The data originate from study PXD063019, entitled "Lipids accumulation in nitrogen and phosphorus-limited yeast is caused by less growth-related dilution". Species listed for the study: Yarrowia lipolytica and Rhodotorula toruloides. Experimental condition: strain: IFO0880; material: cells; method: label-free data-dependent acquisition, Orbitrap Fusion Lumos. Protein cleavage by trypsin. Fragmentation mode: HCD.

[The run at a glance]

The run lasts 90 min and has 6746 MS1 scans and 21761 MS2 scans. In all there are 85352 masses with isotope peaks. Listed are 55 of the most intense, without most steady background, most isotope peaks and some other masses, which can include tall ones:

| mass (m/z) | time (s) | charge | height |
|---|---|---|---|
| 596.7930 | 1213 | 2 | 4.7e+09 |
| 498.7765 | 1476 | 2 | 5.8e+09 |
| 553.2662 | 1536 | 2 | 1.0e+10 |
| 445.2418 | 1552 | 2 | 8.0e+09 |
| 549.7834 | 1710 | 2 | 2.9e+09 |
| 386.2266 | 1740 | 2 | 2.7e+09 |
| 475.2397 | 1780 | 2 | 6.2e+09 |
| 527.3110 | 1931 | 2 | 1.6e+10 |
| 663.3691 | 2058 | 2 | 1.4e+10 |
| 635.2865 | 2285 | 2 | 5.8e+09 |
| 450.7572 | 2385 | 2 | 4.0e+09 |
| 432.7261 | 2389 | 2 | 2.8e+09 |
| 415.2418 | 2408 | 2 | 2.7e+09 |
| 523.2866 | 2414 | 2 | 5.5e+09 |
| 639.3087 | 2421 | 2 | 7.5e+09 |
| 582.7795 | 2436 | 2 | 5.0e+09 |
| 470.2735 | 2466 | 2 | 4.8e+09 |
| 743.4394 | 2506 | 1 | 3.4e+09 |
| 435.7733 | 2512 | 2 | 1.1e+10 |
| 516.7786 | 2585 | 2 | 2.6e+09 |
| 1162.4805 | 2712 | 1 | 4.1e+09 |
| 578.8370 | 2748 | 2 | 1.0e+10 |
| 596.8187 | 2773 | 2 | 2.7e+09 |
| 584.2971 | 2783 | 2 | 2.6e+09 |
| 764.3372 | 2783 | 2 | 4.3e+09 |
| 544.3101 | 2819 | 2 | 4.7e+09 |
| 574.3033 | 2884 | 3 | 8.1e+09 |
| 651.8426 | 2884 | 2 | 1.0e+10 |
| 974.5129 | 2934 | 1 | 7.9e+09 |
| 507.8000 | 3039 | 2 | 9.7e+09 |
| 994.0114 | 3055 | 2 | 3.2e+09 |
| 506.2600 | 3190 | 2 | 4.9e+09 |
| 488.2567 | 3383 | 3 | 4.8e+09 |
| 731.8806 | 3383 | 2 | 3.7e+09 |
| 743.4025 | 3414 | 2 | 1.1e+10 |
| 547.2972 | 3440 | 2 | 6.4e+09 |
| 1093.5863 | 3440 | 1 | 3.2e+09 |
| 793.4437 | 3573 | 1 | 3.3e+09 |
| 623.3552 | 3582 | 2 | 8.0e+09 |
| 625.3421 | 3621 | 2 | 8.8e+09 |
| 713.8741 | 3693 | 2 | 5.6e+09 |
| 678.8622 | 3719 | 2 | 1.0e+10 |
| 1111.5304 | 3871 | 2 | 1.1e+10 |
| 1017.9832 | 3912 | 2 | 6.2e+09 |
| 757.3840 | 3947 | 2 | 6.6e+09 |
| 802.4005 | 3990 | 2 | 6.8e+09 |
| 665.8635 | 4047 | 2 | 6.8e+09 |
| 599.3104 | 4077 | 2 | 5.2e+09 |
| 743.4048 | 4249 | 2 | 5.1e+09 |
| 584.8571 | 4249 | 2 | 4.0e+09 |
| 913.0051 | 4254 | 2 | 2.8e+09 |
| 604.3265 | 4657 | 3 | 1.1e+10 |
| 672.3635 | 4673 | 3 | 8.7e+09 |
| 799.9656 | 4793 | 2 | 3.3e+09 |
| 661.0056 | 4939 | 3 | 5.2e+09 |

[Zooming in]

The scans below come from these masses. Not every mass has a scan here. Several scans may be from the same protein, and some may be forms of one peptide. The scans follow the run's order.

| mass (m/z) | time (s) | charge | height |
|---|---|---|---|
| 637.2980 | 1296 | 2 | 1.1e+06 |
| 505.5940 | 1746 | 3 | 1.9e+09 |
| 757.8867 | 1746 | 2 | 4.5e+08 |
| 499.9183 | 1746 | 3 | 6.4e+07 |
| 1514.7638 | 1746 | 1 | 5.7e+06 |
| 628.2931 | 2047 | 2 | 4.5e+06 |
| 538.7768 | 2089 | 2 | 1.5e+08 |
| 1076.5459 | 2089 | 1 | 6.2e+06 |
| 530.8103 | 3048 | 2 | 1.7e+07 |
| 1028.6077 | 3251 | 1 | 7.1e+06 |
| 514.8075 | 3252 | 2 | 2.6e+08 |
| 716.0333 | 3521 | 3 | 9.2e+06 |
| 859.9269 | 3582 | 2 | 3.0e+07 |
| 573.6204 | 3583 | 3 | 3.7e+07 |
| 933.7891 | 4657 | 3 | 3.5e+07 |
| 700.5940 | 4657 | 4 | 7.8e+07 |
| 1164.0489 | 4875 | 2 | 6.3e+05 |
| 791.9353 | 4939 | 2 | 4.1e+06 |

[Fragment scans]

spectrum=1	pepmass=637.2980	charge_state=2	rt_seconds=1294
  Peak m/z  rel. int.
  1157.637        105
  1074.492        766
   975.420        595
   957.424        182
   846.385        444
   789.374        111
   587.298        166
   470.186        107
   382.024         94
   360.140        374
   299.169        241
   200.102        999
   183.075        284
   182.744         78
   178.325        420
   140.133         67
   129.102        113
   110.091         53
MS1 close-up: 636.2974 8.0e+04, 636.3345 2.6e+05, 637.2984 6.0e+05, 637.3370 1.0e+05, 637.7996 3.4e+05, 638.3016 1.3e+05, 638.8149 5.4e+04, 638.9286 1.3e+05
Suggested sequence: AQVEGSDVKPED, probability 0.99
What each peak is: 183.075 = b2-NH3, 200.102 = b2, 299.169 = b3, 360.140 = y3, 587.298 = y5, 789.374 = y7, 846.385 = y8, 957.424 = y9-H2O, 975.420 = y9, 1074.492 = y10

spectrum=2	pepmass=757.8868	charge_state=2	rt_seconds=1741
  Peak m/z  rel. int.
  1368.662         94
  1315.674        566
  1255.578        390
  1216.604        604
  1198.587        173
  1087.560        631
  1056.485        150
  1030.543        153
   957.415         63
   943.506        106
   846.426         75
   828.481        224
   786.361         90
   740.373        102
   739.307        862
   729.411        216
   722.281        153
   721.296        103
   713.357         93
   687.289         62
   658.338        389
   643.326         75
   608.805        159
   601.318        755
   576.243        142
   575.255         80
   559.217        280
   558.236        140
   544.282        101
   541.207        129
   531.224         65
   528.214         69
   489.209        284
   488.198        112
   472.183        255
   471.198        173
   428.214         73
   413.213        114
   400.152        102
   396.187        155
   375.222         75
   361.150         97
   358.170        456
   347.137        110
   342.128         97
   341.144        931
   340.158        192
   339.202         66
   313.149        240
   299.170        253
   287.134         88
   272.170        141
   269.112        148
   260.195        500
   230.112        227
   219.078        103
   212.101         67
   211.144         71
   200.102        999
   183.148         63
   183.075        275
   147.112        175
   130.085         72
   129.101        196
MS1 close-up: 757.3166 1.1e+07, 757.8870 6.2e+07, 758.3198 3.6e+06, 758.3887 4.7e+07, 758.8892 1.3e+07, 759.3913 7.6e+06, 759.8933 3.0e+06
Compared with scan 1, this peptide measures about 241.18 Da heavier. The peaks in common include that scan's b2 and b3. Moved by the same mass: scan 1's y3 to 601.318 (y5 here), y5 to 828.481 (y7 here), y7 to 1030.543 (y9 here), y8 to 1087.560 (y10 here), y9 to 1216.604 (y11 here).
Suggested sequence: AQVEGSDVKPEDIK, probability 0.99
What each peak is: 129.101 = y1-H2O, 130.085 = y1-NH3, 147.112 = y1, 183.075 = b2-NH3, 200.102 = b2, 260.195 = y2, 299.170 = b3, 342.128 = internal PED, 375.222 = y3, 428.214 = b4, 544.282 = y10^2+, 601.318 = y5, 608.805 = y11^2+, 658.338 = y12^2+, 687.289 = b7, 713.357 = y13-H2O^2+, 729.411 = y6, 786.361 = b8, 828.481 = y7, 943.506 = y8, 1030.543 = y9, 1087.560 = y10, 1198.587 = y11-H2O, 1216.604 = y11, 1255.578 = b12, 1315.674 = y12, 1368.662 = b13

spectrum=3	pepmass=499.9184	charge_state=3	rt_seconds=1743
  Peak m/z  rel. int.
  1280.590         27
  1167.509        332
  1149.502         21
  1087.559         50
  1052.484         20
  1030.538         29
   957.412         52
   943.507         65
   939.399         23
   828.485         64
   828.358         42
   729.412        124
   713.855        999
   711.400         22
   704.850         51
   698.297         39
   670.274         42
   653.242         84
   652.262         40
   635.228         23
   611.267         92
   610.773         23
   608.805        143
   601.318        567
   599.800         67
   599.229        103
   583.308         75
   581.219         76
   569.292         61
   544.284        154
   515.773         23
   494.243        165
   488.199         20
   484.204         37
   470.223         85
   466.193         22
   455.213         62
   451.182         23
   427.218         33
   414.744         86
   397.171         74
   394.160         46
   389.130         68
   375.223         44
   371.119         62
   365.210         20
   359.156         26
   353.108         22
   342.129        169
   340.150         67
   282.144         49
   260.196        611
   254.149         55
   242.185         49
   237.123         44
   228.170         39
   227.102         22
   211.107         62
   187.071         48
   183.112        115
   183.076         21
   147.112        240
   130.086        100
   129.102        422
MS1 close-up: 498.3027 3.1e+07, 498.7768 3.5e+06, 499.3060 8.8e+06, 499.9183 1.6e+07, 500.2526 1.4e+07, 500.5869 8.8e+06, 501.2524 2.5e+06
Compared with scan 2, the neutral mass is about 17.03 Da lighter. Recurring here: that scan's y5, y6, y7, y8, y9, y10, y10^2+ and y11^2+. Moved by the same mass: that scan's b2 to 183.076, b3 to 282.144.
Suggested sequence: AQ[Ammonia-loss]VEGSDVKPEDIK, probability 0.70
What each peak is: 129.102 = y1-H2O, 130.086 = y1-NH3, 147.112 = y1, 183.076 = b2, 183.112 = internal Q[Ammonia-loss]V-CO, 187.071 = internal EG, 211.107 = internal Q[Ammonia-loss]V, 227.102 = internal PE, 228.170 = internal VK, 242.185 = y2-H2O, 254.149 = a3, 260.196 = y2, 282.144 = b3, 340.150 = internal Q[Ammonia-loss]VE, 342.129 = internal PED, 359.156 = internal GSDV, 365.210 = y6^2+, 375.223 = y3, 389.130 = internal EGSD, 394.160 = b4-NH3, 397.171 = internal Q[Ammonia-loss]VEG, 414.744 = y7^2+, 451.182 = b5-NH3, 455.213 = internal PEDI, 470.223 = internal KPED, 494.243 = prec-NH3^3+, 515.773 = y9^2+, 544.284 = y10^2+, 583.308 = y5-H2O, 599.800 = y11-H2O^2+, 601.318 = y5, 608.805 = y11^2+, 610.773 = b12-H2O^2+, 611.267 = b12-NH3^2+, 652.262 = b7-H2O, 653.242 = b7-NH3, 704.850 = y13-H2O^2+, 711.400 = y6-H2O, 713.855 = y13^2+, 729.412 = y6, 828.485 = y7, 943.507 = y8, 1030.538 = y9, 1087.559 = y10

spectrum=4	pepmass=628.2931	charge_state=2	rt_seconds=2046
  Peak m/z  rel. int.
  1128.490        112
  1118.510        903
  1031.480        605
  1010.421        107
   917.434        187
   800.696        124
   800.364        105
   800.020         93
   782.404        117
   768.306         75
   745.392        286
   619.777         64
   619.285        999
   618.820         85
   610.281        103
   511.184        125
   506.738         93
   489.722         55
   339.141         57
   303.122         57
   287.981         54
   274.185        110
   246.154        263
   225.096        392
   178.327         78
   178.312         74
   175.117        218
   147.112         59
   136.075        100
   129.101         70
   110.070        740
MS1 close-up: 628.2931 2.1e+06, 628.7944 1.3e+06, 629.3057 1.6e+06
Suggested sequence: HSNGDAWLEAR, probability 0.99
What each peak is: 110.070 = imm H, 175.117 = y1, 225.096 = b2, 246.154 = y2, 339.141 = b3, 511.184 = b5, 619.285 = prec-H2O^2+, 619.777 = prec-NH3^2+, 745.392 = y6, 917.434 = y8, 1010.421 = b9, 1031.480 = y9, 1118.510 = y10

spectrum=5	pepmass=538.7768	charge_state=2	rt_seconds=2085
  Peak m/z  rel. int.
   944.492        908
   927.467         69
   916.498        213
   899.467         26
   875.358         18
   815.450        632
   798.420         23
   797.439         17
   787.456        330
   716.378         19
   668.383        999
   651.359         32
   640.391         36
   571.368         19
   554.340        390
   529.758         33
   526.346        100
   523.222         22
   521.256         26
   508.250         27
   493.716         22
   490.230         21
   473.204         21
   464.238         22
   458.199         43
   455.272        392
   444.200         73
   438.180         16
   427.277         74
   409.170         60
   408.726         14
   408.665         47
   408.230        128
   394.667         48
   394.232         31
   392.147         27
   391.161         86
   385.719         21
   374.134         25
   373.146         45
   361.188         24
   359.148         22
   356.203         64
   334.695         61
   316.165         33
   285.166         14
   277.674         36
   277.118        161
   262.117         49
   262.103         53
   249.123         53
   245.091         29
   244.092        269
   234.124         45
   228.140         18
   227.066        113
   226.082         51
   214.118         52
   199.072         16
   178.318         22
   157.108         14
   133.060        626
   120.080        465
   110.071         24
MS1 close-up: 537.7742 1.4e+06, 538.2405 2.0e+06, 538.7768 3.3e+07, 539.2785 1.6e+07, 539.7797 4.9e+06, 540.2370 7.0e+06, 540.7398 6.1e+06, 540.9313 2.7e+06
Suggested sequence: RQAVVNFEN, probability 0.99
What each peak is: 120.080 = imm F, 133.060 = y1, 214.118 = internal VN, 228.140 = b4^2+, 234.124 = internal NF-CO, 244.092 = y2-H2O, 249.123 = internal FE-CO, 262.103 = y2, 262.117 = internal NF, 277.118 = internal FE, 277.674 = b5^2+, 285.166 = b2, 334.695 = b6^2+, 356.203 = b3, 361.188 = internal VNF, 391.161 = y3-H2O, 392.147 = y3-NH3, 408.230 = b7^2+, 409.170 = y3, 427.277 = a4, 455.272 = b4, 464.238 = b8-NH3^2+, 490.230 = internal VNFE, 526.346 = a5, 554.340 = b5, 640.391 = a6, 651.359 = b6-NH3, 668.383 = b6, 787.456 = a7, 797.439 = b7-H2O, 798.420 = b7-NH3, 815.450 = b7, 916.498 = a8, 927.467 = b8-NH3, 944.492 = b8

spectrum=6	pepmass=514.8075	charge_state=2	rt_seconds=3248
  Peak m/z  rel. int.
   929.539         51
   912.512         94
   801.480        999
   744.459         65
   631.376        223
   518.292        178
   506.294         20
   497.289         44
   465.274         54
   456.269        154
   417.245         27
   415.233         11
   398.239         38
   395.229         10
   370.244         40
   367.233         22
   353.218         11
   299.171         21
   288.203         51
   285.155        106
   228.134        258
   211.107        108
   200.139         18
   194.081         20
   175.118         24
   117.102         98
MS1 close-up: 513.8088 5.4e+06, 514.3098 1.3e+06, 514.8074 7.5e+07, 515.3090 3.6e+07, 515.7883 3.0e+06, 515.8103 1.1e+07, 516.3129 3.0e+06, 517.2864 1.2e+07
Suggested sequence: VQGLITELR, probability 0.99
What each peak is: 175.118 = y1, 200.139 = a2, 211.107 = b2-NH3, 228.134 = b2, 285.155 = b3, 288.203 = y2, 299.171 = internal QGL, 370.244 = a4, 398.239 = b4, 417.245 = y3, 456.269 = y8-H2O^2+, 465.274 = y8^2+, 506.294 = prec-NH3^2+, 518.292 = y4, 631.376 = y5, 744.459 = y6, 801.480 = y7, 912.512 = y8-NH3, 929.539 = y8

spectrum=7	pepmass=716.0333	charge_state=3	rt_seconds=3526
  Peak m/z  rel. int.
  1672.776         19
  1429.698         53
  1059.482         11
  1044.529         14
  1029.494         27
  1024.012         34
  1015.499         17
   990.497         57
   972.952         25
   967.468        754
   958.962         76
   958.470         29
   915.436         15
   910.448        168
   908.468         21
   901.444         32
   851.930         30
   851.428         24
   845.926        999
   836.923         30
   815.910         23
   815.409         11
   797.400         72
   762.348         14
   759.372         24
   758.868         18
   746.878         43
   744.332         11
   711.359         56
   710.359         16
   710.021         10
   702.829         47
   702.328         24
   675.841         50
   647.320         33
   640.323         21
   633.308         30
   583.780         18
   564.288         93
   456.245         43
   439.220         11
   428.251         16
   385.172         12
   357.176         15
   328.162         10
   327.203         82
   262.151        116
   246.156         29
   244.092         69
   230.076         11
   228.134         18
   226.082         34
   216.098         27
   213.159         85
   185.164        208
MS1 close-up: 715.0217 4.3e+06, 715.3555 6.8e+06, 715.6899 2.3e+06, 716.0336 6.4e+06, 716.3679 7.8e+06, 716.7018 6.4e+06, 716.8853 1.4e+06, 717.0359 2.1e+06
Suggested sequence: VINEPTAAALAYGLDRNDSR, probability 0.99
What each peak is: 185.164 = a2, 213.159 = b2, 216.098 = internal NE-CO, 226.082 = internal NE-H2O, 228.134 = internal IN, 230.076 = internal ND, 244.092 = internal NE, 262.151 = y2, 327.203 = b3, 357.176 = internal INE, 428.251 = a4, 439.220 = b4-NH3, 456.245 = b4, 583.780 = y10^2+, 640.323 = y11^2+, 647.320 = y5, 675.841 = y12^2+, 710.359 = prec-NH3^3+, 711.359 = y13^2+, 744.332 = y6-H2O, 746.878 = y14^2+, 762.348 = y6, 797.400 = y15^2+, 836.923 = y16-H2O^2+, 845.926 = y16^2+, 901.444 = y17-H2O^2+, 910.448 = y17^2+, 958.470 = y18-H2O^2+, 958.962 = y18-NH3^2+, 967.468 = y18^2+, 1015.499 = y19-NH3^2+, 1024.012 = y19^2+

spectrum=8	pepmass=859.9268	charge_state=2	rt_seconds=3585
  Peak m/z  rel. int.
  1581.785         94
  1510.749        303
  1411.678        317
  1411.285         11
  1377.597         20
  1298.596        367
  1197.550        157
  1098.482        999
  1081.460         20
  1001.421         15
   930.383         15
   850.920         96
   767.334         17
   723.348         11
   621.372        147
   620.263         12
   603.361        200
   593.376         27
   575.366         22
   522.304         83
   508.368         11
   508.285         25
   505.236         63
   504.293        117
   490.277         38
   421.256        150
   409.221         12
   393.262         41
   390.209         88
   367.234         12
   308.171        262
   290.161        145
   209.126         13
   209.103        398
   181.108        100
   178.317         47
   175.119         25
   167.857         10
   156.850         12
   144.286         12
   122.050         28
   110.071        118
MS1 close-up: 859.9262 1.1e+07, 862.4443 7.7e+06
Suggested sequence: HAVITVPAYFN[Deamidated]DSQR, probability 0.99
What each peak is: 110.071 = imm H, 175.119 = y1, 181.108 = a2, 209.103 = b2, 290.161 = b3-H2O, 308.171 = b3, 390.209 = y3, 393.262 = a4, 421.256 = b4, 504.293 = b5-H2O, 505.236 = y4, 522.304 = b5, 593.376 = a6, 603.361 = b6-H2O, 620.263 = y5, 621.372 = b6, 767.334 = y6, 850.920 = prec-H2O^2+, 930.383 = y7, 1001.421 = y8, 1081.460 = y9-NH3, 1098.482 = y9, 1197.550 = y10, 1298.596 = y11, 1411.678 = y12, 1510.749 = y13, 1581.785 = y14

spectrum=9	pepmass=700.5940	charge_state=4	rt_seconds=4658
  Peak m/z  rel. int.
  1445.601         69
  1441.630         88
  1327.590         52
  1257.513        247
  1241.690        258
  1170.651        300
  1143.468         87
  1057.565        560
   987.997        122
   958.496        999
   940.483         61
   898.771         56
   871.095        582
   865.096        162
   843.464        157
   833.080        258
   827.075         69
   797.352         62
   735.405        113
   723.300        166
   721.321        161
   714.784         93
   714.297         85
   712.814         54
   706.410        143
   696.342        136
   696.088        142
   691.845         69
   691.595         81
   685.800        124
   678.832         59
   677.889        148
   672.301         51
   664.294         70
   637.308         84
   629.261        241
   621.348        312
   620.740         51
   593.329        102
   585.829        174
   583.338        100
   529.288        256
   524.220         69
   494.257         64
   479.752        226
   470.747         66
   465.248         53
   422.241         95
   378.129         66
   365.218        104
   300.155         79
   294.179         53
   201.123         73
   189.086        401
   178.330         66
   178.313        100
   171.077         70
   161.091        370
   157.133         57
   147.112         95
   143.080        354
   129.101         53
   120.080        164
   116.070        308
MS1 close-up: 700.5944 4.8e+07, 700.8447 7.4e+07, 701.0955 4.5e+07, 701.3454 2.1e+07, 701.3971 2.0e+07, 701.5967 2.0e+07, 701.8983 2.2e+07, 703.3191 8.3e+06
Suggested sequence: STNGNTHLGGEDFDIALVN[Deamidated]HIVEAFK, probability 0.99
What each peak is: 120.080 = imm F, 129.101 = y1-H2O, 147.112 = y1, 161.091 = a2, 171.077 = b2-H2O, 189.086 = b2, 294.179 = y2, 300.155 = internal DIA, 365.218 = y3, 378.129 = internal DFD, 422.241 = y7^2+, 465.248 = internal LVN[Deamidated]H, 470.747 = y8-H2O^2+, 479.752 = y8^2+, 494.257 = y4, 529.288 = y9^2+, 585.829 = y10^2+, 593.329 = y5, 621.348 = y11^2+, 677.889 = y12^2+, 678.832 = y25^4+, 696.088 = prec-H2O^4+, 696.342 = prec-NH3^4+, 706.410 = y6, 714.297 = b14-H2O^2+, 714.784 = b14-NH3^2+, 723.300 = b14^2+, 735.405 = y13^2+, 833.080 = y23^3+, 843.464 = y7, 871.095 = y24^3+, 940.483 = y8-H2O, 958.496 = y8, 987.997 = y18^2+, 1057.565 = y9, 1170.651 = y10, 1241.690 = y11, 1445.601 = b14

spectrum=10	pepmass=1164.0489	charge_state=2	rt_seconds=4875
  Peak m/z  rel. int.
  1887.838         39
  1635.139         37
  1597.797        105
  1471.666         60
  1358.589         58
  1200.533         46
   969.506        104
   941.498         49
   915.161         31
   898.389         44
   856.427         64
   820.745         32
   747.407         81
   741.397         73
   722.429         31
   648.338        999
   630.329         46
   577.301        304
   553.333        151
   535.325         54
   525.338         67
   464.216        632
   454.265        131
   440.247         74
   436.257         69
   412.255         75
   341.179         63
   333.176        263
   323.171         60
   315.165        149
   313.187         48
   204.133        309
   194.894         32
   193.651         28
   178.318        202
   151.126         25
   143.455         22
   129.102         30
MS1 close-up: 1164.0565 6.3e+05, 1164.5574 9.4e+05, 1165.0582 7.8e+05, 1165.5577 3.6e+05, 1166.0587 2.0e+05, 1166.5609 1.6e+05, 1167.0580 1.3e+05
Suggested sequence: VSGPVIGMDLGTTNSC[Trioxidation]VALMEGK, probability 0.90
What each peak is: 129.102 = y1-H2O, 204.133 = y2, 313.187 = a4, 315.165 = y3-H2O, 323.171 = b4-H2O, 333.176 = y3, 341.179 = b4, 412.255 = a5, 440.247 = b5, 464.216 = y4, 525.338 = a6, 535.325 = b6-H2O, 553.333 = b6, 577.301 = y5, 630.329 = y6-H2O, 648.338 = y6, 741.397 = b8, 747.407 = y7, 856.427 = b9, 898.389 = y8, 969.506 = b10, 1200.533 = y11, 1358.589 = y13, 1471.666 = y14, 1887.838 = y18

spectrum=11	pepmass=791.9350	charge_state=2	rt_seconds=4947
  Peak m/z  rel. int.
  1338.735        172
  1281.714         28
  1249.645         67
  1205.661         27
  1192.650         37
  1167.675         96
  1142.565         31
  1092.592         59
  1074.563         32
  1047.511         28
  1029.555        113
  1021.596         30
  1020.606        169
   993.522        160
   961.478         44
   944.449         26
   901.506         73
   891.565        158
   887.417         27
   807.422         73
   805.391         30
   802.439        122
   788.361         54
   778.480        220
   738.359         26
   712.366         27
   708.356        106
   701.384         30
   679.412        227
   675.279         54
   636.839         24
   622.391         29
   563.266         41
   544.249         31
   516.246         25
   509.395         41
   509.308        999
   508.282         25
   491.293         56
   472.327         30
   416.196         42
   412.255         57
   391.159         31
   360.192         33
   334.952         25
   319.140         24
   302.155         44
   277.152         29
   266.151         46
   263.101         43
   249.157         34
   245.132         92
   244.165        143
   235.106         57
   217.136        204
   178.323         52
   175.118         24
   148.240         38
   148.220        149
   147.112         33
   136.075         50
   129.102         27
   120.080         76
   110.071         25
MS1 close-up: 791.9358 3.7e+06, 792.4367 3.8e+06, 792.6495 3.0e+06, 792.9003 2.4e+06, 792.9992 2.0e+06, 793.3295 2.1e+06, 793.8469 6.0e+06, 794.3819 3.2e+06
Suggested sequence: MLGNFQ[Deamidated]LVGIPPAPK, probability 0.99
What each peak is: 120.080 = imm F, 129.102 = y1-H2O, 147.112 = y1, 217.136 = a2, 244.165 = y2, 245.132 = b2, 266.151 = internal PPA, 302.155 = b3, 319.140 = internal GNF, 391.159 = internal NFQ[Deamidated], 412.255 = y4, 416.196 = b4, 509.308 = y5, 563.266 = b5, 622.391 = y6, 675.279 = b6-NH3, 679.412 = y7, 778.480 = y8, 788.361 = b7-NH3, 805.391 = b7, 891.565 = y9, 944.449 = b9-NH3, 961.478 = b9, 1020.606 = y10, 1074.563 = b10, 1167.675 = y11, 1281.714 = y12, 1338.735 = y13

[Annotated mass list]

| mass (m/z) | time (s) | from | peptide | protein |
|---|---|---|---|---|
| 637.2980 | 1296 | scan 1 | AQVEGSDVKPED | Iron-sulfur cluster biogenesis chaperone, mitochondrial (A0A061B5K6) |
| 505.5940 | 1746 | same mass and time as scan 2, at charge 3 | AQVEGSDVKPEDIK | Iron-sulfur cluster biogenesis chaperone, mitochondrial (A0A061B5K6) |
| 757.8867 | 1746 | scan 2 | AQVEGSDVKPEDIK | Iron-sulfur cluster biogenesis chaperone, mitochondrial (A0A061B5K6) |
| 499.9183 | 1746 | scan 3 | AQ[Ammonia-loss]VEGSDVKPEDIK (uncertain) | Iron-sulfur cluster biogenesis chaperone, mitochondrial (A0A061B5K6), if the peptide is right |
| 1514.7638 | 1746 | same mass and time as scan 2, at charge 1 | AQVEGSDVKPEDIK | Iron-sulfur cluster biogenesis chaperone, mitochondrial (A0A061B5K6) |
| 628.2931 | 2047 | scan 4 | HSNGDAWLEAR | Iron-sulfur cluster biogenesis chaperone, mitochondrial (A0A061B5K6) |
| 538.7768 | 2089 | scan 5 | RQAVVNFEN | Iron-sulfur cluster biogenesis chaperone, mitochondrial (A0A061B5K6) |
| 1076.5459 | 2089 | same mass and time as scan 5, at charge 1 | RQAVVNFEN | Iron-sulfur cluster biogenesis chaperone, mitochondrial (A0A061B5K6) |
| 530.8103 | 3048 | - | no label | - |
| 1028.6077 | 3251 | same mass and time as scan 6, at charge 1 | VQGLITELR | Iron-sulfur cluster biogenesis chaperone, mitochondrial (A0A061B5K6) |
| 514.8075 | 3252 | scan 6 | VQGLITELR | Iron-sulfur cluster biogenesis chaperone, mitochondrial (A0A061B5K6) |
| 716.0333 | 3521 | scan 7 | VINEPTAAALAYGLDRNDSR | Iron-sulfur cluster biogenesis chaperone, mitochondrial (A0A061B5K6) |
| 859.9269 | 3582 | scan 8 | HAVITVPAYFN[Deamidated]DSQR | Iron-sulfur cluster biogenesis chaperone, mitochondrial (A0A061B5K6) |
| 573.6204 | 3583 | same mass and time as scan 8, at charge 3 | HAVITVPAYFN[Deamidated]DSQR | Iron-sulfur cluster biogenesis chaperone, mitochondrial (A0A061B5K6) |
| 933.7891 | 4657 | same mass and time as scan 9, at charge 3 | STNGNTHLGGEDFDIALVN[Deamidated]HIVEAFK | Iron-sulfur cluster biogenesis chaperone, mitochondrial (A0A061B5K6) |
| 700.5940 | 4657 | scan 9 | STNGNTHLGGEDFDIALVN[Deamidated]HIVEAFK | Iron-sulfur cluster biogenesis chaperone, mitochondrial (A0A061B5K6) |
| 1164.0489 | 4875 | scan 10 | VSGPVIGMDLGTTNSC[Trioxidation]VALMEGK | Iron-sulfur cluster biogenesis chaperone, mitochondrial (A0A061B5K6) |
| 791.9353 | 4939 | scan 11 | MLGNFQ[Deamidated]LVGIPPAPK | Iron-sulfur cluster biogenesis chaperone, mitochondrial (A0A061B5K6) |

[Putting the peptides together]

- Scans 1, 2, 4, 5, 6, 7, 8, 9, 10 and 11: 10 peptides of Iron-sulfur cluster biogenesis chaperone, mitochondrial (RHTO0S_10e00210g, A0A061B5K6). These scans cover residues 31-53, 87-95, 127-137, 168-182, 199-218, 246-271, 479-493, 591-599 and 605-618 of its 660 residues. Scan 3 may belong here too.